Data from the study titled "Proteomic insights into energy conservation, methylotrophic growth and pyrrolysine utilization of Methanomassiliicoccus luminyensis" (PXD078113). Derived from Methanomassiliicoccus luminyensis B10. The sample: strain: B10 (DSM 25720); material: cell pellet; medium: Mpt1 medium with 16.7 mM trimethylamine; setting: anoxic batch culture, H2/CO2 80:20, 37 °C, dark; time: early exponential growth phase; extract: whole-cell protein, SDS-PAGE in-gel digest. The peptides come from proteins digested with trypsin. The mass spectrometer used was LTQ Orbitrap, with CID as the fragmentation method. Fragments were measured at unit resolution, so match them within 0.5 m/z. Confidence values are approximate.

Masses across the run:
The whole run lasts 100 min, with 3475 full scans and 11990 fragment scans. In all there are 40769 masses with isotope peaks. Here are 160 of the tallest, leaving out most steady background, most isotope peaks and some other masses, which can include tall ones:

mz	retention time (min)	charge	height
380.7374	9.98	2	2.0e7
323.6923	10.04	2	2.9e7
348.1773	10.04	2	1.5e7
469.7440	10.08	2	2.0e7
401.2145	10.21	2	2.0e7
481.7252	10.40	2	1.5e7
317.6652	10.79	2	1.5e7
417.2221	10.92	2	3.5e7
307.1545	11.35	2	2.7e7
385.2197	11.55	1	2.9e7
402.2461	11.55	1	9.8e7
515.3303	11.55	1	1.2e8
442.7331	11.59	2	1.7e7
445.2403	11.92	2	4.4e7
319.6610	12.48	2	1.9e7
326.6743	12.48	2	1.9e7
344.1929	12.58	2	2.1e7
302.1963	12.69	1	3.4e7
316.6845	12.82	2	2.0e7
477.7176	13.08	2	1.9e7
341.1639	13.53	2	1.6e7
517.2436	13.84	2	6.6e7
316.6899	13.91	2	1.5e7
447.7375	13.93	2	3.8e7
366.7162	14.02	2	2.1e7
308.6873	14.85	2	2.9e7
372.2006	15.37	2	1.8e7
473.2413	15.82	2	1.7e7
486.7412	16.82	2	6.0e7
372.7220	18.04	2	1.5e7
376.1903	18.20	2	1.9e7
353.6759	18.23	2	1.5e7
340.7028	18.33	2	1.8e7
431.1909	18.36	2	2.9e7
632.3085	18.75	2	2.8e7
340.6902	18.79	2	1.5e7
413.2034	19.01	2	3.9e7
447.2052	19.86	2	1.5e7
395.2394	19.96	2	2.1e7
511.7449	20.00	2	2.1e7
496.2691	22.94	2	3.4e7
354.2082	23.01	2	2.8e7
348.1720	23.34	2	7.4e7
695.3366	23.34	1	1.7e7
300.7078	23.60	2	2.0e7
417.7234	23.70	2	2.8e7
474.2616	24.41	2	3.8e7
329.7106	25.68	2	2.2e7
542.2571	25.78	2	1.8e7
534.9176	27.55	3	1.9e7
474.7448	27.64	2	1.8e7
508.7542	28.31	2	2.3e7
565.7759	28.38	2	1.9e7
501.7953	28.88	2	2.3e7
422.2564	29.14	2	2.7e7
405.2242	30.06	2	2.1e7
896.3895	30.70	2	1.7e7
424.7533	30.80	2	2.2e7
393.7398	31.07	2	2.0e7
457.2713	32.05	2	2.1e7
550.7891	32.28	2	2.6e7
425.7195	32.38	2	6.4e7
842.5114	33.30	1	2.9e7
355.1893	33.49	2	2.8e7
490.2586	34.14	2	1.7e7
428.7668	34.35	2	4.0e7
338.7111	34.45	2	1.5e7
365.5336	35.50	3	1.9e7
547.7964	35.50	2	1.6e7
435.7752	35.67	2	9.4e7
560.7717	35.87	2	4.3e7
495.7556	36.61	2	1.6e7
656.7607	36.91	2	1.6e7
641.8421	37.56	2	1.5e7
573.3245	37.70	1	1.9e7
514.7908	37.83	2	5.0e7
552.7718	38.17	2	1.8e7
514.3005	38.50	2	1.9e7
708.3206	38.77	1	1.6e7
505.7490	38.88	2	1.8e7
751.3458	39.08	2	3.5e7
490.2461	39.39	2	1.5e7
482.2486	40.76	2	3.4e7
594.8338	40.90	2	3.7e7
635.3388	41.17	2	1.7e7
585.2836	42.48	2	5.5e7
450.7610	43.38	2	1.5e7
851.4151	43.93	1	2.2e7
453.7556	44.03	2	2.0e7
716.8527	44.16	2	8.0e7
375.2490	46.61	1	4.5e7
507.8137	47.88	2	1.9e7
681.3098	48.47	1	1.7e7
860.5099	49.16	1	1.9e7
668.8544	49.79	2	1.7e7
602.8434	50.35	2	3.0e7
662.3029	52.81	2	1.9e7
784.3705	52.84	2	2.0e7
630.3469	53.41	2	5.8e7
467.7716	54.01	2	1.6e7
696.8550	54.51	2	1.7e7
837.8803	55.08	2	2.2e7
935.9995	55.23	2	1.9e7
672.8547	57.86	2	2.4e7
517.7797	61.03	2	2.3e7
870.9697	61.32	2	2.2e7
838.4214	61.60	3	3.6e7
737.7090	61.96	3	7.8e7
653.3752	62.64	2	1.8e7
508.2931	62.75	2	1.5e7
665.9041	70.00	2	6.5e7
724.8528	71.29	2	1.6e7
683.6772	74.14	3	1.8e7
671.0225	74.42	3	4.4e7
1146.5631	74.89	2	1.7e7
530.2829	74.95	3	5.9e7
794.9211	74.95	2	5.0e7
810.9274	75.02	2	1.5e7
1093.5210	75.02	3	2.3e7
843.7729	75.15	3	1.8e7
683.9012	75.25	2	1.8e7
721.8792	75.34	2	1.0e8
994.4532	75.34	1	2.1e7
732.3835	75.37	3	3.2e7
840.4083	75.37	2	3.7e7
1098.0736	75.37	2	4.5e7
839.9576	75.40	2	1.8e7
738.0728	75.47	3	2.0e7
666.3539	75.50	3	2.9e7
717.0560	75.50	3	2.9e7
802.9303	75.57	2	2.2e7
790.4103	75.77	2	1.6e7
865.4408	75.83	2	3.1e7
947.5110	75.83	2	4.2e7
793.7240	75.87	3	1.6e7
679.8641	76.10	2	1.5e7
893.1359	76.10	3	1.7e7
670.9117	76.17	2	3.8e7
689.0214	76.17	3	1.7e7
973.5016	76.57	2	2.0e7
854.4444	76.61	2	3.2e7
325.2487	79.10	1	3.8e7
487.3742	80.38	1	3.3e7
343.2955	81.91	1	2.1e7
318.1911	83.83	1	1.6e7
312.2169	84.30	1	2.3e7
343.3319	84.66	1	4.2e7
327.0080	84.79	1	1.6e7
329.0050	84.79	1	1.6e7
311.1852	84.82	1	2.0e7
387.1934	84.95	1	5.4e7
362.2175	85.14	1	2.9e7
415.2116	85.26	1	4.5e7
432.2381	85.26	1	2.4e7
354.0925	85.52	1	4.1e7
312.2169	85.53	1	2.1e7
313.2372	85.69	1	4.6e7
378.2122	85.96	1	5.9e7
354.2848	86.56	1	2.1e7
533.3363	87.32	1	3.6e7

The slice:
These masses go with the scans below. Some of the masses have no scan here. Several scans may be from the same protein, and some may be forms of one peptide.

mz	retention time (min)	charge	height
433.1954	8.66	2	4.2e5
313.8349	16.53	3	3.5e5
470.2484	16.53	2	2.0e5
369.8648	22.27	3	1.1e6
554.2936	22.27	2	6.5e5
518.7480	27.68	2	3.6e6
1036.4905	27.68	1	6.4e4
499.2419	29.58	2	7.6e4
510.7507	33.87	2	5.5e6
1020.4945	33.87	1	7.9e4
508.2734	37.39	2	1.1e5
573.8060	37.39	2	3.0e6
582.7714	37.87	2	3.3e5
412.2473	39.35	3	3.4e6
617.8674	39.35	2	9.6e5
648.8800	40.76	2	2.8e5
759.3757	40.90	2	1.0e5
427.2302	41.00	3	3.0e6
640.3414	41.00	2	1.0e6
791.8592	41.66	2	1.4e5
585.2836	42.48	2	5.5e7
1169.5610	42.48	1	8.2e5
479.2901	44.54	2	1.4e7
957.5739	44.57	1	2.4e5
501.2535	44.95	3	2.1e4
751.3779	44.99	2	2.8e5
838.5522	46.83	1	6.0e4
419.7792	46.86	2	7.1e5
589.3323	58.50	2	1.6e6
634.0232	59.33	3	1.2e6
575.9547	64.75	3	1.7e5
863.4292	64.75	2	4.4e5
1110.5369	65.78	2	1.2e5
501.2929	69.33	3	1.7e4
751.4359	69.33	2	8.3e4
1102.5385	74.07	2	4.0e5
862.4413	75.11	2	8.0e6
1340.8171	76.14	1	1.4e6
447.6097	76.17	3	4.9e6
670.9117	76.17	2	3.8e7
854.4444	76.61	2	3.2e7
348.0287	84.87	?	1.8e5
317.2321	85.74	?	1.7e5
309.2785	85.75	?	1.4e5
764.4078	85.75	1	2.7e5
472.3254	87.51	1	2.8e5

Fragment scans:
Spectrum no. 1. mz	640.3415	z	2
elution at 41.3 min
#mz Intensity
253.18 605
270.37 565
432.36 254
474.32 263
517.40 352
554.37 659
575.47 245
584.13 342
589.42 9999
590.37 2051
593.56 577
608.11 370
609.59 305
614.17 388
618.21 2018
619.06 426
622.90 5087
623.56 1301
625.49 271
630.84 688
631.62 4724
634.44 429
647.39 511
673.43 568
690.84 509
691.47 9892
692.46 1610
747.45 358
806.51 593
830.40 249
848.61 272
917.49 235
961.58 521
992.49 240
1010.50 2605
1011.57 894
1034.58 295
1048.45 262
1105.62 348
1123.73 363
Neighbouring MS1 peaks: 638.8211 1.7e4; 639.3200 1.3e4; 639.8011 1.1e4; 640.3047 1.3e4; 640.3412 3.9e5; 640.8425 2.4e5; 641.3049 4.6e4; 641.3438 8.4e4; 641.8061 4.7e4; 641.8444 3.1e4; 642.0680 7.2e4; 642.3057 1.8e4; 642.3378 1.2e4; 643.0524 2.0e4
Peptide matches:
#1 IRGFDTGTLSGR: 0.99
Peak annotations:
* 432.36 = y4
* 590.37 = y6
* 691.47 = y7
* 806.51 = y8
* 1010.50 = y10
* 584.13 = y11(2+)
* 270.37 = b2
* 474.32 = b4
* 589.42 = b5
* 747.45 = b7
* 848.61 = b8
* 961.58 = b9
* 1105.62 = b11
* 992.49 = y10-H2O
* 253.18 = b2-NH3
* 631.62 = precursor-H2O(2+)
* 692.46 = y7+i
* 1011.57 = y10+i

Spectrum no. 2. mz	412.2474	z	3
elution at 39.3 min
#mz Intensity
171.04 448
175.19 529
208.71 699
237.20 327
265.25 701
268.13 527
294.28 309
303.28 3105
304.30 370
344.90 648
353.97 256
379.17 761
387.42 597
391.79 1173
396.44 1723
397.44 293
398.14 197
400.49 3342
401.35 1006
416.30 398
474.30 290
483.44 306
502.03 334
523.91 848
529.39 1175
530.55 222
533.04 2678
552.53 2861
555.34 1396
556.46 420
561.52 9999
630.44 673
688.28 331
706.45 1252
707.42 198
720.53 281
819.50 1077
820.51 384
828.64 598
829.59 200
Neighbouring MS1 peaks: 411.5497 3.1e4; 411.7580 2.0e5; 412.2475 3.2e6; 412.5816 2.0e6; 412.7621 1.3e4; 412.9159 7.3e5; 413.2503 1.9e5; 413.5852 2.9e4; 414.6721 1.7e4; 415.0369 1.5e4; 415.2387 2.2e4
Peptide matches:
#1 LGVHPTTLIQR: 0.99
Peak annotations:
* 175.19 = y1
* 416.30 = y3
* 208.71 = y3(2+)
* 529.39 = y4
* 265.25 = y4(2+)
* 630.44 = y5
* 828.64 = y7
* 483.44 = y8(2+)
* 533.04 = y9(2+)
* 561.52 = y10(2+)
* 171.04 = b2
* 706.45 = b7
* 353.97 = b7(2+)
* 819.50 = b8
* 523.91 = y9-H2O(2+)
* 552.53 = y10-H2O(2+)
* 294.28 = b6-H2O(2+)
* 303.28 = y2 or b6(2+)
* 530.55 = y4+i
* 707.42 = b7+i
* 820.51 = b8+i
* 829.59 = y7+i

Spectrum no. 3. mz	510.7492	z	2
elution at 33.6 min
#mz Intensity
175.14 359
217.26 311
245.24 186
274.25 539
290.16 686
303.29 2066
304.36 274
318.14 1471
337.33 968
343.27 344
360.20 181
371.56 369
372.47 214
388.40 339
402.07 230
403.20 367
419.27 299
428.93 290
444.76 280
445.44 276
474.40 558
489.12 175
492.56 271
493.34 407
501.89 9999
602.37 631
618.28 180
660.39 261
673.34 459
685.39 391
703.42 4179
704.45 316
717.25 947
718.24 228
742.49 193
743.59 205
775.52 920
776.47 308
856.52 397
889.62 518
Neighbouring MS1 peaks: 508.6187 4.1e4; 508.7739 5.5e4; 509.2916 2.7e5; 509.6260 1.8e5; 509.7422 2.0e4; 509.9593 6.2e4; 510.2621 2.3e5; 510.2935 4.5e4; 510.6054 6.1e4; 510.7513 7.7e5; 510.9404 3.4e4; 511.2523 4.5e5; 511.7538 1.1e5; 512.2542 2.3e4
Peptide matches:
#1 MWTQAEVR: 0.99
Peak annotations:
* 175.14 = y1
* 274.25 = y2
* 403.20 = y3
* 474.40 = y4
* 602.37 = y5
* 703.42 = y6
* 889.62 = y7
* 445.44 = y7(2+)
* 318.14 = b2
* 419.27 = b3
* 618.28 = b5
* 685.39 = y6-H2O
* 290.16 = a2
* 501.89 = precursor-H2O(2+)
* 704.45 = y6+i

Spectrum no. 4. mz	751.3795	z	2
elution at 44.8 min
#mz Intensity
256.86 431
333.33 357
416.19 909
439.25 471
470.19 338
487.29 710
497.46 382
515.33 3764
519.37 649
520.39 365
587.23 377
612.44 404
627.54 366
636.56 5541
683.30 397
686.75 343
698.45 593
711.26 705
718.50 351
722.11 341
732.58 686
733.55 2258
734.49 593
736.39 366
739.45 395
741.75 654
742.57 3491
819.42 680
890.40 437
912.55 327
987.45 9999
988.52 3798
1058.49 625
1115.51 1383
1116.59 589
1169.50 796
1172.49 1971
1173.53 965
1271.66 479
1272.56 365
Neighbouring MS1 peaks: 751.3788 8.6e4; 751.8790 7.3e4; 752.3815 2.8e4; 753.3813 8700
Peptide matches:
#1 VMVGGAPATQAWADK: 0.99
Peak annotations:
* 519.37 = y4
* 718.50 = y6
* 819.42 = y7
* 890.40 = y8
* 987.45 = y9
* 1058.49 = y10
* 1115.51 = y11
* 1172.49 = y12
* 1271.66 = y13
* 636.56 = y13(2+)
* 515.33 = b6
* 683.30 = b8
* 912.55 = b10
* 1169.50 = b12
* 416.19 = a5
* 487.29 = a6
* 742.57 = precursor-H2O(2+)
* 988.52 = y9+i
* 1116.59 = y11+i
* 1173.53 = y12+i
* 1272.56 = y13+i

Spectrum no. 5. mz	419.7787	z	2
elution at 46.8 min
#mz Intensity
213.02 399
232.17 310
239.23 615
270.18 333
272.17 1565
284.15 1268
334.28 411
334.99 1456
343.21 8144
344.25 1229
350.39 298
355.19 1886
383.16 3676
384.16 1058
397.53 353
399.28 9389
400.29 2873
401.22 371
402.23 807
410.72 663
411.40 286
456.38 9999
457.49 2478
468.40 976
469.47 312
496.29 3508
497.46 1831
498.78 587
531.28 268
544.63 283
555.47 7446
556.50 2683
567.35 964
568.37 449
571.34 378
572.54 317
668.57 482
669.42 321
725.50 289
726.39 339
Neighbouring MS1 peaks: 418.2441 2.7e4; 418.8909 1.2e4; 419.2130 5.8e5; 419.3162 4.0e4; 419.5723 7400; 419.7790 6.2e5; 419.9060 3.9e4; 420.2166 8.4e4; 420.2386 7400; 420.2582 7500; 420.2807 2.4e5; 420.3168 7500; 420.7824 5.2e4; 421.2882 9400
Peptide matches:
#1 LGIVLAPR: 0.99
Peak annotations:
* 272.17 = y2
* 343.21 = y3
* 456.38 = y4
* 555.47 = y5
* 668.57 = y6
* 334.99 = y6(2+)
* 725.50 = y7
* 284.15 = b3
* 383.16 = b4
* 496.29 = b5
* 567.35 = b6
* 468.40 = a5
* 410.72 = precursor-H2O(2+)
* 384.16 = b4+i
* 457.49 = y4+i
* 556.50 = y5+i
* 568.37 = b6+i

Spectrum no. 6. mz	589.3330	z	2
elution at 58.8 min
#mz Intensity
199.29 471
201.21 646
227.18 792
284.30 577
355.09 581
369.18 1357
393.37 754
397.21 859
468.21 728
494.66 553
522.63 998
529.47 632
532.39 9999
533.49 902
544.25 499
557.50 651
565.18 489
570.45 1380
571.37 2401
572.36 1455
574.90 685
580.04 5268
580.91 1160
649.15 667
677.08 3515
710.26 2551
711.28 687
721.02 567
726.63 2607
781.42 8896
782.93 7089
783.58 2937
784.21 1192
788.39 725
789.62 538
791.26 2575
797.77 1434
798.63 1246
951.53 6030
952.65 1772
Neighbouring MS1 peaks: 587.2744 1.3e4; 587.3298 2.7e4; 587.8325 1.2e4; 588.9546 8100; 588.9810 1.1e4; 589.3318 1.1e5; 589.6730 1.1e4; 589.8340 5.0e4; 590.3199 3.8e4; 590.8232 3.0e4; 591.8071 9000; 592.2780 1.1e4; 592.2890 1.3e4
Peptide matches:
#1 IIGIADTTFAR: 0.99
Peak annotations:
* 393.37 = y3
* 710.26 = y6
* 781.42 = y7
* 951.53 = y9
* 227.18 = b2
* 284.30 = b3
* 397.21 = b4
* 468.21 = b5
* 565.18 = b6-H2O
* 199.29 = a2
* 369.18 = a4
* 580.04 = precursor-H2O(2+)
* 711.28 = y6+i
* 952.65 = y9+i

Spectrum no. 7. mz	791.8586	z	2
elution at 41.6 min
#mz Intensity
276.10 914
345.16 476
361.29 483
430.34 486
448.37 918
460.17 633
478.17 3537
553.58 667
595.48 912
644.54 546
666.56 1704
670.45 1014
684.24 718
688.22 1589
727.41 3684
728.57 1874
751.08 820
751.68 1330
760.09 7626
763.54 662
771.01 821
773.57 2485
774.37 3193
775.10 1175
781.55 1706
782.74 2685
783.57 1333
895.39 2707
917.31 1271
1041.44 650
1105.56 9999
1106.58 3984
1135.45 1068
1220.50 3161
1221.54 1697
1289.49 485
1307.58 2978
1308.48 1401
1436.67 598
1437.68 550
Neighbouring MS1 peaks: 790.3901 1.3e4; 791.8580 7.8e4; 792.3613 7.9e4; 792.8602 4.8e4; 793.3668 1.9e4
Peptide matches:
#1 M(ox)QSDPLNDAM(ox)STIK: 0.99
Peak annotations:
* 361.29 = y3
* 595.48 = y5
* 781.55 = y7
* 895.39 = y8
* 1105.56 = y10
* 553.58 = y10(2+)
* 1220.50 = y11
* 1307.58 = y12
* 276.10 = b2
* 478.17 = b4
* 688.22 = b6
* 917.31 = b8
* 1135.45 = b10
* 1436.67 = b13
* 430.34 = y4-H2O
* 763.54 = y7-H2O
* 1289.49 = y12-H2O
* 345.16 = b3-H2O
* 460.17 = b4-H2O
* 774.37 = a7
* 448.37 = y4 or y8(2+)
* 782.74 = precursor-H2O(2+)
* 1106.58 = y10+i
* 1221.54 = y11+i
* 1308.48 = y12+i
* 1437.68 = b13+i

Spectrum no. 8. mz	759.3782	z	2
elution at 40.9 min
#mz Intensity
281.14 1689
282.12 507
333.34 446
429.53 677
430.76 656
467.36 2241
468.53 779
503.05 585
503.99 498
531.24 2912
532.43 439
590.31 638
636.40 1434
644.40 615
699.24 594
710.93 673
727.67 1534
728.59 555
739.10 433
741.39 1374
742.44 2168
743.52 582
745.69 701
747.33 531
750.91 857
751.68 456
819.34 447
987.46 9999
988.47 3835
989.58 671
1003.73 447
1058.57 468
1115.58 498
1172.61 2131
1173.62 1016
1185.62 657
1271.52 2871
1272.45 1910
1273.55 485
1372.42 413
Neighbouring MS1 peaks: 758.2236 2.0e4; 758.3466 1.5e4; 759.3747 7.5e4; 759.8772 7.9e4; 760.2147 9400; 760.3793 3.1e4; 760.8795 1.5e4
Against scan 4, this peptide measures about 16.00 Da heavier. Recurring here: that scan's y7, y9, y10, y11, y12, y13 and y13(2+). Shifted by that mass: that scan's b6 to 531.24, b8 to 699.24, b12 to 1185.62.
Peptide matches:
#1 VM(ox)VGGAPATQAWADK: 0.99
Peak annotations:
* 333.34 = y3
* 590.31 = y5
* 819.34 = y7
* 987.46 = y9
* 1058.57 = y10
* 1115.58 = y11
* 1172.61 = y12
* 1271.52 = y13
* 636.40 = y13(2+)
* 531.24 = b6
* 699.24 = b8
* 1185.62 = b12
* 532.43 = b6+i
* 988.47 = y9+i
* 1173.62 = y12+i
* 1272.45 = y13+i

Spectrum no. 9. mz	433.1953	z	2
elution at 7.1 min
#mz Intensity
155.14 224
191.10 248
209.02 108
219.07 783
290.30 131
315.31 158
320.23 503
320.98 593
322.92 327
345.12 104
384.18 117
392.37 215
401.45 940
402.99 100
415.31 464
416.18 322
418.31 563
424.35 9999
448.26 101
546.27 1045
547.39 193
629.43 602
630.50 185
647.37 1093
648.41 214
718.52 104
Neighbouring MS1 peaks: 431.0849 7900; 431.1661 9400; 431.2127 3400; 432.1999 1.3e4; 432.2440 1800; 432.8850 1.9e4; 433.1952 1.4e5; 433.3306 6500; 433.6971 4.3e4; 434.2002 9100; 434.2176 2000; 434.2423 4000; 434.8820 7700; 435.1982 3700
Peptide matches:
#1 M(ox)ATGAGADR: 0.80
Peak annotations:
* 418.31 = y4
* 546.27 = y6
* 647.37 = y7
* 219.07 = b2
* 320.23 = b3
* 448.26 = b5
* 629.43 = y7-H2O
* 191.10 = a2
* 424.35 = precursor-H2O(2+)
* 547.39 = y6+i
* 630.50 = y7-H2O+i
* 648.41 = y7+i

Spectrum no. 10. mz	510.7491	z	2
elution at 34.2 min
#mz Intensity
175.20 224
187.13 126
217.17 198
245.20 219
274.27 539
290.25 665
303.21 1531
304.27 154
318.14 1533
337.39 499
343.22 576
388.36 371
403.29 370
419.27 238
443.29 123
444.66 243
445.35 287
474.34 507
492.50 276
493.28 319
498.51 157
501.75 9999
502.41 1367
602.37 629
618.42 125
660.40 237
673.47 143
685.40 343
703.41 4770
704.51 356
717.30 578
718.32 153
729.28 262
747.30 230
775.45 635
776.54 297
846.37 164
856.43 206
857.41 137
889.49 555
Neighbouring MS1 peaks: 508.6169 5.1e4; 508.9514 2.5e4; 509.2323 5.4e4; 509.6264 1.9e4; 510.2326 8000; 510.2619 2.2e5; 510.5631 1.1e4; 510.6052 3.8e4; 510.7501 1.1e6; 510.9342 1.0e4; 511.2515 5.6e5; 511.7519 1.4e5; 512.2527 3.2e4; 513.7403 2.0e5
Same precursor as scan 3. Recurring here: scan 3's y1, y2, y3, y4, y5, y6, y7 and y7(2+).
Peptide matches:
#1 MWTQAEVR: 0.99
Peak annotations:
* 175.20 = y1
* 274.27 = y2
* 403.29 = y3
* 474.34 = y4
* 602.37 = y5
* 703.41 = y6
* 889.49 = y7
* 445.35 = y7(2+)
* 318.14 = b2
* 419.27 = b3
* 747.30 = b6
* 685.40 = y6-H2O
* 729.28 = b6-H2O
* 290.25 = a2
* 501.75 = precursor-H2O(2+)
* 704.51 = y6+i

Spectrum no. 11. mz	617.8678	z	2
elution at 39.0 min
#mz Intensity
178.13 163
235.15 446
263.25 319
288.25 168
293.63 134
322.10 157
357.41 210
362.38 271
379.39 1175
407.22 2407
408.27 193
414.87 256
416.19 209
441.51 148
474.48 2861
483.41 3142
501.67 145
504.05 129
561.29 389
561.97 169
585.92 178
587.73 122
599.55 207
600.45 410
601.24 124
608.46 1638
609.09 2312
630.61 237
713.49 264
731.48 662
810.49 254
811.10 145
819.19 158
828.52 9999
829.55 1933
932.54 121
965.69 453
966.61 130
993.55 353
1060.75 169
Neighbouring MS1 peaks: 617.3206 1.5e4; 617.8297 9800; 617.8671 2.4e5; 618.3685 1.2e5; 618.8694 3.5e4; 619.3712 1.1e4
The same neutral mass as scan 2, in a different charge state and at about the same time. The peaks in common include scan 2's y3, y5, y7, y8(2+) and y10(2+).
Peptide matches:
#1 LGVHPTTLIQR: 0.99
Peak annotations:
* 416.19 = y3
* 630.61 = y5
* 731.48 = y6
* 828.52 = y7
* 414.87 = y7(2+)
* 965.69 = y8
* 483.41 = y8(2+)
* 561.29 = y10(2+)
* 407.22 = b4
* 932.54 = b9
* 713.49 = y6-H2O
* 357.41 = y6-H2O(2+)
* 810.49 = y7-H2O
* 474.48 = y8-H2O(2+)
* 379.39 = a4
* 609.09 = precursor-H2O(2+)
* 408.27 = b4+i
* 829.55 = y7+i
* 966.61 = y8+i

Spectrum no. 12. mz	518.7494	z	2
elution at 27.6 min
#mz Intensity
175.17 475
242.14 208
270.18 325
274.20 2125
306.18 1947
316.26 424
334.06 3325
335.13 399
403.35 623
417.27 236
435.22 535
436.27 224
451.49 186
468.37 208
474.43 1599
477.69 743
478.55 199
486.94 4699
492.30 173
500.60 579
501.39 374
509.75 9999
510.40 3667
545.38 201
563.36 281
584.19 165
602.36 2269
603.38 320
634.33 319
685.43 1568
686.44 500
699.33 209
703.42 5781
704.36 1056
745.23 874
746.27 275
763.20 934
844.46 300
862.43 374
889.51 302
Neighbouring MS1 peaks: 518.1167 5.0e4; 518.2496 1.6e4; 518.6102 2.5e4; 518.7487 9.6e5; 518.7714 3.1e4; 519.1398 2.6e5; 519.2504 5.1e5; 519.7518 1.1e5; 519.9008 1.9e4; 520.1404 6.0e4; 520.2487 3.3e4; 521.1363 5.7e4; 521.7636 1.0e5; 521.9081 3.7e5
Against scan 3, this peptide measures about 16.00 Da heavier. Recurring here: scan 3's y1, y2, y3, y4, y5, y6 and y7. Moved by the same mass: that scan's b2 to 334.06, b3 to 435.22, b5 to 634.33.
Peptide matches:
#1 M(ox)WTQAEVR: 0.98
Peak annotations:
* 175.17 = y1
* 274.20 = y2
* 403.35 = y3
* 474.43 = y4
* 602.36 = y5
* 703.42 = y6
* 889.51 = y7
* 334.06 = b2
* 435.22 = b3
* 563.36 = b4
* 634.33 = b5
* 763.20 = b6
* 862.43 = b7
* 685.43 = y6-H2O
* 316.26 = b2-H2O
* 417.27 = b3-H2O
* 545.38 = b4-H2O
* 745.23 = b6-H2O
* 844.46 = b7-H2O
* 306.18 = a2
* 509.75 = precursor-H2O(2+)
* 603.38 = y5+i
* 704.36 = y6+i

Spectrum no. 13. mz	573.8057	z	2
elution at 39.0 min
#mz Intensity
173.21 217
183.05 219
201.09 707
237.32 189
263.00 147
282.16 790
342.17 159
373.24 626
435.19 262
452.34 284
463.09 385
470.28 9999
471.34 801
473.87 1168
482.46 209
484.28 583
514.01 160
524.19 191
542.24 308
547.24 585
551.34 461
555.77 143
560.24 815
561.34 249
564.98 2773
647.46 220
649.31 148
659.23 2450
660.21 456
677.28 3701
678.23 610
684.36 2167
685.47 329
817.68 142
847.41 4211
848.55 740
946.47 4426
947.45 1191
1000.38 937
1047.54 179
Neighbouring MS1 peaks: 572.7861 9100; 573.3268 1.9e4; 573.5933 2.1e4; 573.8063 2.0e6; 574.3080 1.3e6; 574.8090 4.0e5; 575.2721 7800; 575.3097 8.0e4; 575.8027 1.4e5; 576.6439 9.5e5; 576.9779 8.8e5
Peptide matches:
#1 VTVYDVPPEK: 0.99
Peak annotations:
* 373.24 = y3
* 470.28 = y4
* 684.36 = y6
* 847.41 = y7
* 946.47 = y8
* 473.87 = y8(2+)
* 1047.54 = y9
* 201.09 = b2
* 463.09 = b4
* 677.28 = b6
* 1000.38 = b9
* 452.34 = y4-H2O
* 551.34 = y5-H2O
* 183.05 = b2-H2O
* 282.16 = b3-H2O
* 560.24 = b5-H2O
* 659.23 = b6-H2O
* 173.21 = a2
* 435.19 = a4
* 564.98 = precursor-H2O(2+)
* 471.34 = y4+i
* 561.34 = b5-H2O+i
* 660.21 = b6-H2O+i
* 678.23 = b6+i
* 685.47 = y6+i
* 848.55 = y7+i
* 947.45 = y8+i

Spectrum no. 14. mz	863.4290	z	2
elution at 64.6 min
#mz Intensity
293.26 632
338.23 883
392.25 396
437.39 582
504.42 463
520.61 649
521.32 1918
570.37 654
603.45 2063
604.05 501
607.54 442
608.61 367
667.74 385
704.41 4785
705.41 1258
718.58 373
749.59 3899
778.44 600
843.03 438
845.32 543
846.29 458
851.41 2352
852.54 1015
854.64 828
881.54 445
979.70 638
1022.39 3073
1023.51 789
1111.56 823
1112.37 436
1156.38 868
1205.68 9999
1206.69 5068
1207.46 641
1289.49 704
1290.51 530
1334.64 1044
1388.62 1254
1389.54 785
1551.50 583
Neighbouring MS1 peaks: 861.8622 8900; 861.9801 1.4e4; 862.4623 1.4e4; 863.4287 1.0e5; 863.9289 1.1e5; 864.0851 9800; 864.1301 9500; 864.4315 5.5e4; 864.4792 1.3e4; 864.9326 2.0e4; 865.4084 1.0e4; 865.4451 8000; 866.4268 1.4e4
Peptide matches:
#1 VEYEPEQFPGLVYR: 0.99
Peak annotations:
* 338.23 = y2
* 437.39 = y3
* 607.54 = y5
* 704.41 = y6
* 851.41 = y7
* 979.70 = y8
* 1205.68 = y10
* 603.45 = y10(2+)
* 1334.64 = y11
* 667.74 = y11(2+)
* 749.59 = y12(2+)
* 392.25 = b3
* 521.32 = b4
* 1022.39 = b8
* 1289.49 = b11
* 1388.62 = b12
* 1551.50 = b13
* 854.64 = precursor-H2O(2+)
* 705.41 = y6+i
* 852.54 = y7+i
* 1023.51 = b8+i
* 1206.69 = y10+i
* 1290.51 = b11+i
* 1389.54 = b12+i

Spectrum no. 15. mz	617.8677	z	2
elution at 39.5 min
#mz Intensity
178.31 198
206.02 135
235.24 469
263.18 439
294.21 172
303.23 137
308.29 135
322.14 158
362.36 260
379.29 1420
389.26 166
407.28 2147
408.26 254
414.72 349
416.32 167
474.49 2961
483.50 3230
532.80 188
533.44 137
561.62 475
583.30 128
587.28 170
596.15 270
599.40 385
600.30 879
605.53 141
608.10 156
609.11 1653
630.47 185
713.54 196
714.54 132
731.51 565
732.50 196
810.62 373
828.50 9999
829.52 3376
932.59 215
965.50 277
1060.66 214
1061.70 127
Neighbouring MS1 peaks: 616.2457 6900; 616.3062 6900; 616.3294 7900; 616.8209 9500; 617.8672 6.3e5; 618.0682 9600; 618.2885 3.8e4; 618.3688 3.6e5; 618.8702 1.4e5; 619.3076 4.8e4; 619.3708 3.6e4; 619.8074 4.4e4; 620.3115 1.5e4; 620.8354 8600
The same precursor as scan 11. The peaks in common include that scan's b9, y3, y6, y7, y7(2+), y8, y8(2+) and y10(2+).
Peptide matches:
#1 LGVHPTTLIQR: 0.99
Peak annotations:
* 303.23 = y2
* 416.32 = y3
* 731.51 = y6
* 828.50 = y7
* 414.72 = y7(2+)
* 965.50 = y8
* 483.50 = y8(2+)
* 561.62 = y10(2+)
* 407.28 = b4
* 932.59 = b9
* 1060.66 = b10
* 810.62 = y7-H2O
* 474.49 = y8-H2O(2+)
* 379.29 = a4
* 609.11 = precursor-H2O(2+)
* 408.26 = b4+i
* 732.50 = y6+i
* 829.52 = y7+i
* 1061.70 = b10+i

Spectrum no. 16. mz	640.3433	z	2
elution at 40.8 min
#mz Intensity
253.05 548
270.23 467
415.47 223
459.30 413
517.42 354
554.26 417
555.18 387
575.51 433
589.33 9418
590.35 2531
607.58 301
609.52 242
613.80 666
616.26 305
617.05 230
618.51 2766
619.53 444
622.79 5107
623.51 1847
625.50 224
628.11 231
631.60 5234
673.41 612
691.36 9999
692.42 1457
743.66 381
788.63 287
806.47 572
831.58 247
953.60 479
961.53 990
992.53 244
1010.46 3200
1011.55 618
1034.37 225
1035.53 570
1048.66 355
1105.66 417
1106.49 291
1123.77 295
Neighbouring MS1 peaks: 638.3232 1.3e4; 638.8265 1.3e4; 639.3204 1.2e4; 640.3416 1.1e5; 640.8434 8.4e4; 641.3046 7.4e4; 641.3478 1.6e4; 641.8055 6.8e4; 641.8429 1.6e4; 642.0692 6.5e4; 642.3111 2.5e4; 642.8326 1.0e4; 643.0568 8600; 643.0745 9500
The same precursor as scan 1. Recurring here: that scan's b2, b5, b9, b11, y6, y7, y8 and y10.
Peptide matches:
#1 IRGFDTGTLSGR: 0.99
Peak annotations:
* 590.35 = y6
* 691.36 = y7
* 806.47 = y8
* 953.60 = y9
* 1010.46 = y10
* 270.23 = b2
* 589.33 = b5
* 961.53 = b9
* 1048.66 = b10
* 1105.66 = b11
* 992.53 = y10-H2O
* 253.05 = b2-NH3
* 631.60 = precursor-H2O(2+)
* 692.42 = y7+i
* 1011.55 = y10+i
* 1106.49 = b11+i

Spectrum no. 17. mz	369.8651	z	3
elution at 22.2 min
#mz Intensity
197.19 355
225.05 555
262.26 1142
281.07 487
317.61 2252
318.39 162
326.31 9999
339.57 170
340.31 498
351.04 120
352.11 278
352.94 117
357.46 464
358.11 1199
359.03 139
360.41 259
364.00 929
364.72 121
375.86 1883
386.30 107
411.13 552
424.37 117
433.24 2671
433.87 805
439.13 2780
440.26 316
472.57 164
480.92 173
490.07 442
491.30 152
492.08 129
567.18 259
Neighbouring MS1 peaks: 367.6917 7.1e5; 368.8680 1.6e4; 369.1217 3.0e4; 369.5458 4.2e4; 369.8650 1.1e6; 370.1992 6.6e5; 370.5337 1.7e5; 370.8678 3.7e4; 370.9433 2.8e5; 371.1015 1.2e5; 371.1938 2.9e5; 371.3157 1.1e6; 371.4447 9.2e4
Peptide matches:
#1 EIDVQHPAAK: 0.99
Peak annotations:
* 262.26 = y5(2+)
* 326.31 = y6(2+)
* 375.86 = y7(2+)
* 433.24 = y8(2+)
* 490.07 = y9(2+)
* 358.11 = b3
* 225.05 = b2-H2O
* 439.13 = b4-H2O
* 567.18 = b5-H2O
* 364.00 = precursor-H2O(3+)
* 359.03 = b3+i
* 440.26 = b4-H2O+i

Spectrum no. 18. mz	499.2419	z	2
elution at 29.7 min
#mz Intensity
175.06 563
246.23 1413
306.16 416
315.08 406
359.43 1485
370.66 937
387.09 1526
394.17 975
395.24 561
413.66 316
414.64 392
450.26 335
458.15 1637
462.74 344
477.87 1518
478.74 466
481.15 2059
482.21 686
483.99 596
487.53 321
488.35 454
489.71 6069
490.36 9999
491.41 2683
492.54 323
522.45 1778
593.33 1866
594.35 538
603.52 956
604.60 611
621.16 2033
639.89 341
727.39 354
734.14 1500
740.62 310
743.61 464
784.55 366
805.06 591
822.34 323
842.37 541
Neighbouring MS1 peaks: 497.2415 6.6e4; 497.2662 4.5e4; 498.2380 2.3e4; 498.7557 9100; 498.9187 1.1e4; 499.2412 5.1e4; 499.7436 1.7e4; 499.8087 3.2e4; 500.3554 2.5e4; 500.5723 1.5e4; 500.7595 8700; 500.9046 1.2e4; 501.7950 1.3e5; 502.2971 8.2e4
Peptide matches:
#1 EGAM(ox)AYLAR: 0.95
Peak annotations:
* 175.06 = y1
* 246.23 = y2
* 359.43 = y3
* 522.45 = y4
* 593.33 = y5
* 740.62 = y6
* 370.66 = y6(2+)
* 387.09 = b4-H2O
* 458.15 = b5-H2O
* 621.16 = b6-H2O
* 490.36 = precursor-H2O(2+)
* 594.35 = y5+i

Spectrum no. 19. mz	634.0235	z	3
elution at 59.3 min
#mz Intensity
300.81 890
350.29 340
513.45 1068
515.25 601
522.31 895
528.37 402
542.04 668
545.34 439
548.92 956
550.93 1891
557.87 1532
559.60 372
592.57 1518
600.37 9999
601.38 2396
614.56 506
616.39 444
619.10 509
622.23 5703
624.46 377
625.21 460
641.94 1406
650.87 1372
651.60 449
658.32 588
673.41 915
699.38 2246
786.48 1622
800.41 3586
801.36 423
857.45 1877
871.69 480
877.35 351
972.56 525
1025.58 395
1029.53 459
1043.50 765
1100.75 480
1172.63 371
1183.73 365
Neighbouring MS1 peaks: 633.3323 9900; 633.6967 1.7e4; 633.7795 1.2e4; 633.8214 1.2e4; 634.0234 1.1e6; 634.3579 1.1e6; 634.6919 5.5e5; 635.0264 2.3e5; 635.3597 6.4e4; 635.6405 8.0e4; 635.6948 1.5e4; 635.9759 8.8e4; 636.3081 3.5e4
Peptide matches: none found

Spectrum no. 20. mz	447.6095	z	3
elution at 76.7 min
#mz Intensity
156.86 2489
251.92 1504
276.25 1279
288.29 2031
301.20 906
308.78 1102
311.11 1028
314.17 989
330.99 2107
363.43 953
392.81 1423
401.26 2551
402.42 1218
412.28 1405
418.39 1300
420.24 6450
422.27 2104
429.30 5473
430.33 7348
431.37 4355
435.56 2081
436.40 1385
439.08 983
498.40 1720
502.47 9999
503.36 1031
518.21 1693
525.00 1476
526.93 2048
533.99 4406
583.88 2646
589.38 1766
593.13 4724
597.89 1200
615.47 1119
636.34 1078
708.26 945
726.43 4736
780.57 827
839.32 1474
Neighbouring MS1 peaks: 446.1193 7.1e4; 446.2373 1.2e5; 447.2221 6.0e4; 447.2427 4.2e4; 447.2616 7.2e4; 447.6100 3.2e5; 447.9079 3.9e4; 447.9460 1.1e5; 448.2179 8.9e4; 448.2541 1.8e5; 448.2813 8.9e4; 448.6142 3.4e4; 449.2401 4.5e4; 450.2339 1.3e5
Peptide matches:
#1 GVEIVDIITLLR: 0.99
Peak annotations:
* 288.29 = y2
* 401.26 = y3
* 502.47 = y4
* 251.92 = y4(2+)
* 615.47 = y5
* 422.27 = y7(2+)
* 593.13 = y10(2+)
* 498.40 = b5
* 726.43 = b7
* 839.32 = b8
* 420.24 = b8(2+)
* 583.88 = b11(2+) or y10-H2O(2+)
* 503.36 = y4+i

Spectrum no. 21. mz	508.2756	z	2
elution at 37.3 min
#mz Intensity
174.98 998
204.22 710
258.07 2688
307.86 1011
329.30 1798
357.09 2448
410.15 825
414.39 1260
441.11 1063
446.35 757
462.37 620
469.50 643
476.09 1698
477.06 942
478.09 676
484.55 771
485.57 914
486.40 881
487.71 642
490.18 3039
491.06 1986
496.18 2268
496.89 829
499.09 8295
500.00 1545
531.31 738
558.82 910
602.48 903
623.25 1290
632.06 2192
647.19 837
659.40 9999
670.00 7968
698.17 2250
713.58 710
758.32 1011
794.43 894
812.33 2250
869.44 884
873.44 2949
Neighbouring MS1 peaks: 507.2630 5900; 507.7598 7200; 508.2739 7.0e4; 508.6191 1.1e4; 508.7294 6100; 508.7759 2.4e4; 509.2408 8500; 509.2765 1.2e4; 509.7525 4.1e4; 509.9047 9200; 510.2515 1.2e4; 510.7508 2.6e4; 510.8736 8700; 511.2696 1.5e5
Peptide matches:
#1 AADVGADLVGK: 0.99
Peak annotations:
* 204.22 = y2
* 531.31 = y5
* 602.48 = y6
* 659.40 = y7
* 758.32 = y8
* 873.44 = y9
* 258.07 = b3
* 357.09 = b4
* 812.33 = b9
* 869.44 = b10
* 794.43 = b9-H2O
* 329.30 = a4
* 499.09 = precursor-H2O(2+)

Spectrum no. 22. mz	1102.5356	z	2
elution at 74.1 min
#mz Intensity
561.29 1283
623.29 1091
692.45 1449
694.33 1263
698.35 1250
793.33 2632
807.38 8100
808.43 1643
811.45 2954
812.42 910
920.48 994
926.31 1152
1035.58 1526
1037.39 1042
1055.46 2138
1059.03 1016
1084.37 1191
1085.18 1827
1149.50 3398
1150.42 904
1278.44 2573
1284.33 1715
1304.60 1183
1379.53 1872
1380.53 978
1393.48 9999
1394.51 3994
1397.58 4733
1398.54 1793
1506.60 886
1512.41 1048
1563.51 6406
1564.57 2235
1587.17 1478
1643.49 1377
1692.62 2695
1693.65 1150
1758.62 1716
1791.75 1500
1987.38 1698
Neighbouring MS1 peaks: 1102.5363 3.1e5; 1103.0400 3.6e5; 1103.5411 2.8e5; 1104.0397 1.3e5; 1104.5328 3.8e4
Peptide matches:
#1 IVTVVEGIDENDIDMDDLAK: 0.99
Peak annotations:
* 561.29 = y5
* 692.45 = y6
* 807.38 = y7
* 920.48 = y8
* 1035.58 = y9
* 1149.50 = y10
* 1278.44 = y11
* 1393.48 = y12
* 1506.60 = y13
* 1563.51 = y14
* 1692.62 = y15
* 1791.75 = y16
* 698.35 = b7
* 811.45 = b8
* 926.31 = b9
* 1055.46 = b10
* 1284.33 = b12
* 1397.58 = b13
* 1512.41 = b14
* 1643.49 = b15
* 1758.62 = b16
* 623.29 = b6-H2O
* 793.33 = b8-H2O
* 1037.39 = b10-H2O
* 1379.53 = b13-H2O
* 808.43 = y7+i
* 812.42 = b8+i
* 1150.42 = y10+i
* 1380.53 = b13-H2O+i
* 1394.51 = y12+i
* 1398.54 = b13+i
* 1564.57 = y14+i
* 1693.65 = y15+i

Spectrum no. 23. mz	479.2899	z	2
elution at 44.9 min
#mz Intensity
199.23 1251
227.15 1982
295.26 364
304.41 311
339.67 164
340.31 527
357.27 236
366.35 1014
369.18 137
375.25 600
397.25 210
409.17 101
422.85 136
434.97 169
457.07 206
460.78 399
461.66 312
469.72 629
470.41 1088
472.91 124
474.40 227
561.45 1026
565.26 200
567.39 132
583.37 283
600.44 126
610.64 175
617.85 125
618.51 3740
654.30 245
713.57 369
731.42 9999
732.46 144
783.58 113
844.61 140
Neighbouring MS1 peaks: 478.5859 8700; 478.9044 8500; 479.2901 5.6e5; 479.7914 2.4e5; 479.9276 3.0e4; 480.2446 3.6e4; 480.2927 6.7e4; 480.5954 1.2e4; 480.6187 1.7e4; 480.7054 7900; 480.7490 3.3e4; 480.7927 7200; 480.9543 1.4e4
Peptide matches:
#1 LLLGSVAER: 0.99
Peak annotations:
* 304.41 = y2
* 375.25 = y3
* 474.40 = y4
* 561.45 = y5
* 618.51 = y6
* 731.42 = y7
* 366.35 = y7(2+)
* 227.15 = b2
* 340.31 = b3
* 397.25 = b4
* 583.37 = b6
* 654.30 = b7
* 713.57 = y7-H2O
* 199.23 = a2
* 470.41 = precursor-H2O(2+)
* 732.46 = y7+i

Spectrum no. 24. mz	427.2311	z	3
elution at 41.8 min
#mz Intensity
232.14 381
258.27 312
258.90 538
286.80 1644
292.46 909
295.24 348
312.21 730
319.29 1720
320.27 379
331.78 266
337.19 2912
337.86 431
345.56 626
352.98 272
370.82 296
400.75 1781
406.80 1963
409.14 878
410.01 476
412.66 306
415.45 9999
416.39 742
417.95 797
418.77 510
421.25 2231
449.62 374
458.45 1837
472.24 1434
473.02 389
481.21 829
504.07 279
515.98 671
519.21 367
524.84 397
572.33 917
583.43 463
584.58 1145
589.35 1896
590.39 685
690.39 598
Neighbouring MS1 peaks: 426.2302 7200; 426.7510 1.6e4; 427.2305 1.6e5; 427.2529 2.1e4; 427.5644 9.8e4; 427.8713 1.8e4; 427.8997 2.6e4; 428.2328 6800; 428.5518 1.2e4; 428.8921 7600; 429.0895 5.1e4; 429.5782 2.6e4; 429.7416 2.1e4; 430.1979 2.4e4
Peptide matches:
#1 IRGFDTGTLSGR: 0.90
Peak annotations:
* 232.14 = y2
* 319.29 = y3
* 589.35 = b5
* 690.39 = b6
* 481.21 = b9(2+)
* 524.84 = b10(2+)
* 472.24 = b9-H2O(2+)
* 415.45 = y4-NH3 or b8-H2O(2+)
* 572.33 = b5-NH3 or y6-H2O
* 421.25 = precursor-H2O(3+)

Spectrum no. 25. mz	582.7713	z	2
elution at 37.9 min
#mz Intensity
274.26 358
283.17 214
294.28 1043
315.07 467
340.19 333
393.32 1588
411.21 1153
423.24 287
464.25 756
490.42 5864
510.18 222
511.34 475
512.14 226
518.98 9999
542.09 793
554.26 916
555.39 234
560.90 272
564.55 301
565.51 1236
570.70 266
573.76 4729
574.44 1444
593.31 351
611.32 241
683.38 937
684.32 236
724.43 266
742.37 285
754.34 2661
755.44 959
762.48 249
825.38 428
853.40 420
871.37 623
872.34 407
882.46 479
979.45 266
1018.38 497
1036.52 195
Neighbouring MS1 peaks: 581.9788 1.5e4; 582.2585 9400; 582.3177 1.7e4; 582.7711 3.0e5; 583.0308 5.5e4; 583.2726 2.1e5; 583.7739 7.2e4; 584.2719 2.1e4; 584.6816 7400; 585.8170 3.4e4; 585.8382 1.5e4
Peptide matches:
#1 GAGPGAAEMEFK: 0.99
Peak annotations:
* 294.28 = y2
* 423.24 = y3
* 554.26 = y4
* 683.38 = y5
* 754.34 = y6
* 825.38 = y7
* 882.46 = y8
* 979.45 = y9
* 490.42 = y9(2+)
* 1036.52 = y10
* 518.98 = y10(2+)
* 283.17 = b4
* 340.19 = b5
* 411.21 = b6
* 611.32 = b8
* 742.37 = b9
* 871.37 = b10
* 393.32 = b6-H2O
* 464.25 = b7-H2O
* 593.31 = b8-H2O
* 724.43 = b9-H2O
* 853.40 = b10-H2O
* 573.76 = precursor-H2O(2+)
* 555.39 = y4+i
* 684.32 = y5+i
* 755.44 = y6+i
* 872.34 = b10+i

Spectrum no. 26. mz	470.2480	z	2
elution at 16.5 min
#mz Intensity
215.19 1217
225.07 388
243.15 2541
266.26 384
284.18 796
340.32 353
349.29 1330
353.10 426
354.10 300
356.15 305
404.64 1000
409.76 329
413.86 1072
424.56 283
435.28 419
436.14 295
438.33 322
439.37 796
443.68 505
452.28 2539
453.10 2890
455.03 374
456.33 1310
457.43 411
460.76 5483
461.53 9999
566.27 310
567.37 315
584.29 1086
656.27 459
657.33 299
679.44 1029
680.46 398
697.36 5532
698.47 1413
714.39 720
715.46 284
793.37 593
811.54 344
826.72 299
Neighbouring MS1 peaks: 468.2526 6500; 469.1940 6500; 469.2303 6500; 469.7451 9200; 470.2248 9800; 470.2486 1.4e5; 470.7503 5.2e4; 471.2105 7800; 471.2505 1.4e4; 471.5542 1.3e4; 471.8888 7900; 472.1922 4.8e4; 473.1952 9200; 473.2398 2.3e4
Peptide matches:
#1 IELQGDHK: 0.99
Peak annotations:
* 284.18 = y2
* 584.29 = y5
* 697.36 = y6
* 349.29 = y6(2+)
* 413.86 = y7(2+)
* 243.15 = b2
* 356.15 = b3
* 656.27 = b6
* 793.37 = b7
* 266.26 = y2-H2O
* 566.27 = y5-H2O
* 679.44 = y6-H2O
* 225.07 = b2-H2O
* 215.19 = a2
* 456.33 = y4 or a4
* 461.53 = precursor-H2O(2+)
* 680.46 = y6-H2O+i
* 698.47 = y6+i

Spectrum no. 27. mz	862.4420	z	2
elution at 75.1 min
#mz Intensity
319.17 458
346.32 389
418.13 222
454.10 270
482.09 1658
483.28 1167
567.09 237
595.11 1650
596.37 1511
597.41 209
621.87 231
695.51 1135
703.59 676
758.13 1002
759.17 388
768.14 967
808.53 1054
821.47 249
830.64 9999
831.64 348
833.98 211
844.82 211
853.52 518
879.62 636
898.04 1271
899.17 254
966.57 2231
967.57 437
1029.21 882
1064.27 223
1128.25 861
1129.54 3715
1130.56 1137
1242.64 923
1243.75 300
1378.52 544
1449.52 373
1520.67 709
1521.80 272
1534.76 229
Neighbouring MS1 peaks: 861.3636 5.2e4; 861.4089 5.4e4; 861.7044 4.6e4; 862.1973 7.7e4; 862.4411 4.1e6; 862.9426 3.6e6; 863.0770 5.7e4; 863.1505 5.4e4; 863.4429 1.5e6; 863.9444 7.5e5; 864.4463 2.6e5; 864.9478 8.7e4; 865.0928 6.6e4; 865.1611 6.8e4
Peptide matches:
#1 (ac)-M(ox)EYIYSALVLHAAGK: 0.99
Peak annotations:
* 346.32 = y4
* 596.37 = y6
* 695.51 = y7
* 808.53 = y8
* 879.62 = y9
* 966.57 = y10
* 1129.54 = y11
* 1242.64 = y12
* 621.87 = y12(2+)
* 703.59 = y13(2+)
* 1534.76 = y14
* 768.14 = y14(2+)
* 319.17 = b2
* 482.09 = b3
* 595.11 = b4
* 758.13 = b5
* 1029.21 = b8
* 1128.25 = b9
* 1378.52 = b11
* 1449.52 = b12
* 1520.67 = b13
* 454.10 = a3
* 567.09 = a4
* 853.52 = precursor-H2O(2+)
* 597.41 = y6+i
* 759.17 = b5+i
* 967.57 = y10+i
* 1130.56 = y11+i
* 1243.75 = y12+i
* 1521.80 = b13+i

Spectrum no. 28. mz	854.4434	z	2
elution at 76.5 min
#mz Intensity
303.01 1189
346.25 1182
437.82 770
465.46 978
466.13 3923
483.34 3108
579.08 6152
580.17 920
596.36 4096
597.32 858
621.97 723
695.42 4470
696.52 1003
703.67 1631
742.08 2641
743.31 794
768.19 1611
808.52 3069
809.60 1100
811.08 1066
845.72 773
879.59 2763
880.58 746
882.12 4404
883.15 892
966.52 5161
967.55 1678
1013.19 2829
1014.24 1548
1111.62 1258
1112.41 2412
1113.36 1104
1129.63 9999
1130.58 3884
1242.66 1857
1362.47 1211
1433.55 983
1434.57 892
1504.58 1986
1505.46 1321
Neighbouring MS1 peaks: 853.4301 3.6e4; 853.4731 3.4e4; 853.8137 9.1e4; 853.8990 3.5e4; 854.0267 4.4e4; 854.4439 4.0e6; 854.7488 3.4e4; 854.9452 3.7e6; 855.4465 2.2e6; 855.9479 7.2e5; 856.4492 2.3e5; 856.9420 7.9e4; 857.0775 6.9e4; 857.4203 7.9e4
Relative to scan 27, this peptide measures about 16.00 Da lighter. Recurring here: scan 27's y8, y9, y10, y11, y12, y12(2+), y13(2+) and y14(2+). Moved by the same mass: scan 27's b2 to 303.01, b3 to 466.13, b4 to 579.08, b5 to 742.08, b8 to 1013.19.
Peptide matches:
#1 (ac)-MEYIYSALVLHAAGK: 0.99
Peak annotations:
* 346.25 = y4
* 483.34 = y5
* 596.36 = y6
* 695.42 = y7
* 808.52 = y8
* 879.59 = y9
* 966.52 = y10
* 1129.63 = y11
* 1242.66 = y12
* 621.97 = y12(2+)
* 703.67 = y13(2+)
* 768.19 = y14(2+)
* 303.01 = b2
* 466.13 = b3
* 579.08 = b4
* 742.08 = b5
* 1013.19 = b8
* 1112.41 = b9
* 1362.47 = b11
* 1433.55 = b12
* 1504.58 = b13
* 1111.62 = y11-H2O
* 811.08 = b6-H2O
* 580.17 = b4+i
* 597.32 = y6+i
* 696.52 = y7+i
* 809.60 = y8+i
* 880.58 = y9+i
* 967.55 = y10+i
* 1014.24 = b8+i
* 1113.36 = b9+i
* 1130.58 = y11+i
* 1434.57 = b12+i
* 1505.46 = b13+i

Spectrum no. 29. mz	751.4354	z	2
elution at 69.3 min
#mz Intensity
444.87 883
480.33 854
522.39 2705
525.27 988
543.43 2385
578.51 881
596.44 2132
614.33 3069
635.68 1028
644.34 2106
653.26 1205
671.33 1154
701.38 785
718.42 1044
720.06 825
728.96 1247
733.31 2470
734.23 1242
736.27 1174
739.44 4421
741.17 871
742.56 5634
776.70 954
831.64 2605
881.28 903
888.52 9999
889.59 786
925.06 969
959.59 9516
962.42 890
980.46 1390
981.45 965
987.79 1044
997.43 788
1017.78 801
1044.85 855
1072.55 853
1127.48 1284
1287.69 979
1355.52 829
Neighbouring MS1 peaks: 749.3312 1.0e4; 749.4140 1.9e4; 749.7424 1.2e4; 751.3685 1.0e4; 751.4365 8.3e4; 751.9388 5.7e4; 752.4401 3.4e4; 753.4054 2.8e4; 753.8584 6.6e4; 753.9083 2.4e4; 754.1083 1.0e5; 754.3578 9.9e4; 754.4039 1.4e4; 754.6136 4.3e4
Peptide matches:
#1 TISQIAGPLVFVEK: 0.99
Peak annotations:
* 522.39 = y4
* 831.64 = y7
* 888.52 = y8
* 444.87 = y8(2+)
* 959.59 = y9
* 480.33 = y9(2+)
* 1072.55 = y10
* 1287.69 = y12
* 644.34 = y12(2+)
* 701.38 = y13(2+)
* 543.43 = b5
* 614.33 = b6
* 671.33 = b7
* 980.46 = b10
* 1127.48 = b11
* 525.27 = b5-H2O
* 596.44 = b6-H2O
* 653.26 = b7-H2O
* 962.42 = b10-H2O
* 742.56 = precursor-H2O(2+)
* 889.59 = y8+i
* 981.45 = b10+i

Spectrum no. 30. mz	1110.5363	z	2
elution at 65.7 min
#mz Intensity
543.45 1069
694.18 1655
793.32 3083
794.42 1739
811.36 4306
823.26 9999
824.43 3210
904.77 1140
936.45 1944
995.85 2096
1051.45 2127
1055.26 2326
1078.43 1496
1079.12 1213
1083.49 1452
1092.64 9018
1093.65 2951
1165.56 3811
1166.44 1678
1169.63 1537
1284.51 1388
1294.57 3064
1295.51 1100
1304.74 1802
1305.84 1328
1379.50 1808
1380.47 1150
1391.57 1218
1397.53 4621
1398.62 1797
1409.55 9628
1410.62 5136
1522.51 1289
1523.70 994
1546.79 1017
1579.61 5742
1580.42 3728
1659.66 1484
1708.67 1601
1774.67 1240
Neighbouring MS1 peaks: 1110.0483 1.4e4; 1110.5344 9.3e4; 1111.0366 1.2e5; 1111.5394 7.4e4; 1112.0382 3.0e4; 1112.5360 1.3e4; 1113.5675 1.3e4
Relative to scan 22, this peptide measures about 16.00 Da heavier. The peaks in common include scan 22's b8, b12 and b13. Moved by the same mass: that scan's b15 to 1659.66, b16 to 1774.67, y7 to 823.26, y8 to 936.45, y9 to 1051.45.
Peptide matches:
#1 IVTVVEGIDENDIDM(ox)DDLAK: 0.99
Peak annotations:
* 823.26 = y7
* 936.45 = y8
* 1051.45 = y9
* 1165.56 = y10
* 1294.57 = y11
* 1409.55 = y12
* 1522.51 = y13
* 1579.61 = y14
* 1708.67 = y15
* 904.77 = y16(2+)
* 811.36 = b8
* 1169.63 = b11
* 1284.51 = b12
* 1397.53 = b13
* 1659.66 = b15
* 1774.67 = b16
* 1391.57 = y12-H2O
* 793.32 = b8-H2O
* 1379.50 = b13-H2O
* 794.42 = b8-H2O+i
* 824.43 = y7+i
* 1166.44 = y10+i
* 1295.51 = y11+i
* 1380.47 = b13-H2O+i
* 1398.62 = b13+i
* 1410.62 = y12+i
* 1523.70 = y13+i
* 1580.42 = y14+i

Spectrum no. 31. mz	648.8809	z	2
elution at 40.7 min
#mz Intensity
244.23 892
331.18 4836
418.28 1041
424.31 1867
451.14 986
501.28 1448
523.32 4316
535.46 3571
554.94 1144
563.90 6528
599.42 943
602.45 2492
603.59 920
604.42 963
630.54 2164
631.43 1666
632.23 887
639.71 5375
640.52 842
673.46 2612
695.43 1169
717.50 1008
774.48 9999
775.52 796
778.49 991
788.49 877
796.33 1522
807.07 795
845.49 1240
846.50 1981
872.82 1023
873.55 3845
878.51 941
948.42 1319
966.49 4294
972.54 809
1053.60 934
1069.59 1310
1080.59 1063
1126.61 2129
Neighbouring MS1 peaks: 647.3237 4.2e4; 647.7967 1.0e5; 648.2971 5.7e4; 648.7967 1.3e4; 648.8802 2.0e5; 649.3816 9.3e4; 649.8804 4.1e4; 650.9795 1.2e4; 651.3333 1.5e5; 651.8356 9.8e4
Peptide matches:
#1 VAGPVVTATGISPK: 0.99
Peak annotations:
* 244.23 = y2
* 331.18 = y3
* 501.28 = y5
* 602.45 = y6
* 673.46 = y7
* 774.48 = y8
* 873.55 = y9
* 972.54 = y10
* 1069.59 = y11
* 535.46 = y11(2+)
* 1126.61 = y12
* 563.90 = y12(2+)
* 599.42 = y13(2+)
* 424.31 = b5
* 523.32 = b6
* 695.43 = b8
* 796.33 = b9
* 966.49 = b11
* 1053.60 = b12
* 554.94 = y12-H2O(2+)
* 778.49 = b9-H2O
* 639.71 = precursor-H2O(2+)
* 603.59 = y6+i
* 775.52 = y8+i

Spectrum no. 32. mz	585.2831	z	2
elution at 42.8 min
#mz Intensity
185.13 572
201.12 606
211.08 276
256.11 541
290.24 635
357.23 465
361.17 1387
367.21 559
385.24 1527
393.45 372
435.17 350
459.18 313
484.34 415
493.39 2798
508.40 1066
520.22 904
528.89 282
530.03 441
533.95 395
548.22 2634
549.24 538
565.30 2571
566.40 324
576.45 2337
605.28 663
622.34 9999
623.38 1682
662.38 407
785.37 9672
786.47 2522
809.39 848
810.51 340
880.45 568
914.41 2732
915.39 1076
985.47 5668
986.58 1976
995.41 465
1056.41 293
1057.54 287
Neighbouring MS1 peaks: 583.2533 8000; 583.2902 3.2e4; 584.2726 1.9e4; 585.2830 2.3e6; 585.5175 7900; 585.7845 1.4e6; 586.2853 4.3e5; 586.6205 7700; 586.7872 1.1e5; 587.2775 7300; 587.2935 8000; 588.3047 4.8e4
Peptide matches:
#1 LAAEYGGFADR: 0.99
Peak annotations:
* 290.24 = y2
* 361.17 = y3
* 508.40 = y4
* 565.30 = y5
* 622.34 = y6
* 785.37 = y7
* 914.41 = y8
* 985.47 = y9
* 493.39 = y9(2+)
* 1056.41 = y10
* 528.89 = y10(2+)
* 185.13 = b2
* 256.11 = b3
* 385.24 = b4
* 662.38 = b7
* 809.39 = b8
* 880.45 = b9
* 995.41 = b10
* 484.34 = y9-H2O(2+)
* 367.21 = b4-H2O
* 357.23 = a4
* 548.22 = b5 or y5-NH3
* 576.45 = precursor-H2O(2+)
* 566.40 = y5+i
* 623.38 = y6+i
* 786.47 = y7+i
* 810.51 = b8+i
* 915.39 = y8+i
* 986.58 = y9+i

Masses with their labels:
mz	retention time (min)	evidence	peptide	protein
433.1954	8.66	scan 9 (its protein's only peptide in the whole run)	M(ox)ATGAGADR (uncertain)	rpl10e, if the peptide is right (rests on one peptide)
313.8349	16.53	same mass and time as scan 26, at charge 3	IELQGDHK	Protein translation factor SUI1 homolog (R9T852)
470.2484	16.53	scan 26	IELQGDHK	Protein translation factor SUI1 homolog (R9T852)
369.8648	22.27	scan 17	EIDVQHPAAK	Thermosome subunit (R9T9S8)
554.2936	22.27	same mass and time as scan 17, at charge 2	EIDVQHPAAK	Thermosome subunit (R9T9S8)
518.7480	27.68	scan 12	M(ox)WTQAEVR	eif5a
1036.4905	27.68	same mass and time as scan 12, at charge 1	M(ox)WTQAEVR	eif5a
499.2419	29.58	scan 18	EGAM(ox)AYLAR	hppA
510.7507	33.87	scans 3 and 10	MWTQAEVR	eif5a
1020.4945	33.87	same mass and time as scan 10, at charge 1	MWTQAEVR	eif5a
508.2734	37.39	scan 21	AADVGADLVGK	hppA
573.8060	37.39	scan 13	VTVYDVPPEK	rps19e
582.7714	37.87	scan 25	GAGPGAAEMEFK	fbp
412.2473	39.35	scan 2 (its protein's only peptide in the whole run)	LGVHPTTLIQR	Transcriptional regulator (R9T8T3) (rests on one peptide)
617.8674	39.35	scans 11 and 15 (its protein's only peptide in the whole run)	LGVHPTTLIQR	Transcriptional regulator (R9T8T3) (rests on one peptide)
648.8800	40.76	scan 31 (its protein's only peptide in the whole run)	VAGPVVTATGISPK	atpA (rests on one peptide)
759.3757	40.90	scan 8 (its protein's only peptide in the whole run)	VM(ox)VGGAPATQAWADK	Dimethylamine methyltransferase corrinoid protein (R9T5N0) (rests on one peptide)
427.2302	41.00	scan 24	IRGFDTGTLSGR	Methyl-coenzyme M reductase subunit gamma (R9T7E3)
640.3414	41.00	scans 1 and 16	IRGFDTGTLSGR	Methyl-coenzyme M reductase subunit gamma (R9T7E3)
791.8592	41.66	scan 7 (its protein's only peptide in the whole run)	M(ox)QSDPLNDAM(ox)STIK	rps8p (rests on one peptide)
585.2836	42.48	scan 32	LAAEYGGFADR	rps19e
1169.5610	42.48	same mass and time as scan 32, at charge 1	LAAEYGGFADR	rps19e
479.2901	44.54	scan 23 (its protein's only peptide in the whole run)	LLLGSVAER	Universal stress protein (R9TAH0) (rests on one peptide)
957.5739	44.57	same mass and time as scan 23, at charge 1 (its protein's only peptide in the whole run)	LLLGSVAER	Universal stress protein (R9TAH0) (rests on one peptide)
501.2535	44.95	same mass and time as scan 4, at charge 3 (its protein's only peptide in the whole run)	VMVGGAPATQAWADK	Dimethylamine methyltransferase corrinoid protein (R9T5N0) (rests on one peptide)
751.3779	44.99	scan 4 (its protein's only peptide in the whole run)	VMVGGAPATQAWADK	Dimethylamine methyltransferase corrinoid protein (R9T5N0) (rests on one peptide)
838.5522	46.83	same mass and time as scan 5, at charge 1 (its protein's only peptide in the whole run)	LGIVLAPR	rpl1P (rests on one peptide)
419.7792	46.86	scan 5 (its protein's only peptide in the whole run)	LGIVLAPR	rpl1P (rests on one peptide)
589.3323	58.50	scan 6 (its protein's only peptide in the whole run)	IIGIADTTFAR	Riboflavin synthase (R9T956) (rests on one peptide)
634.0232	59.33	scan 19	unassigned	-
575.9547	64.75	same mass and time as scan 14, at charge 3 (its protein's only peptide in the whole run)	VEYEPEQFPGLVYR	tbp (rests on one peptide)
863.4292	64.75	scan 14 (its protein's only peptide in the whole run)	VEYEPEQFPGLVYR	tbp (rests on one peptide)
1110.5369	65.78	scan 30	IVTVVEGIDENDIDM(ox)DDLAK	Protein translation factor SUI1 homolog (R9T852)
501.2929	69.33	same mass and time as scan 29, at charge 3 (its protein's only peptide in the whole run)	TISQIAGPLVFVEK	atpB (rests on one peptide)
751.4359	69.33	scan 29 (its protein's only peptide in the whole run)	TISQIAGPLVFVEK	atpB (rests on one peptide)
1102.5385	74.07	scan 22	IVTVVEGIDENDIDMDDLAK	Protein translation factor SUI1 homolog (R9T852)
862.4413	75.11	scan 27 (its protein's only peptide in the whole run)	(ac)-M(ox)EYIYSALVLHAAGK	rpl12p (rests on one peptide)
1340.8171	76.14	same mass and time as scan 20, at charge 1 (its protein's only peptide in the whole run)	GVEIVDIITLLR	Heterodisulfide reductase subunit C (R9T5C2) (rests on one peptide)
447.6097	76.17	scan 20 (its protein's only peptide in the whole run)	GVEIVDIITLLR	Heterodisulfide reductase subunit C (R9T5C2) (rests on one peptide)
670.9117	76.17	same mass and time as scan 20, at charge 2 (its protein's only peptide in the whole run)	GVEIVDIITLLR	Heterodisulfide reductase subunit C (R9T5C2) (rests on one peptide)
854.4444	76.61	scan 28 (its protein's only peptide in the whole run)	(ac)-MEYIYSALVLHAAGK	rpl12p (rests on one peptide)
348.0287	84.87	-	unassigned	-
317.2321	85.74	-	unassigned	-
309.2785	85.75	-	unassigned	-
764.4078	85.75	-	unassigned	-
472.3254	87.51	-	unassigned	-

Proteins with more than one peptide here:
- Scans 13 and 32: 2 peptides of Small ribosomal subunit protein eS19 (rps19e, R9T652, Methanomassiliicoccus intestinalis). These scans cover residues 2-11 and 73-83 of its 142 residues.
- Scans 18 and 21: 2 peptides of K(+)-insensitive pyrophosphate-energized proton pump (hppA, R9T563, Methanomassiliicoccus intestinalis). These scans cover residues 49-57 and 198-208 of its 728 residues.
- Scans 22, 26 and 30: 2 peptides of Protein translation factor SUI1 homolog (MMINT_04400, R9T852, Methanomassiliicoccus intestinalis). These scans cover residues 39-58 and 75-82 of its 99 residues.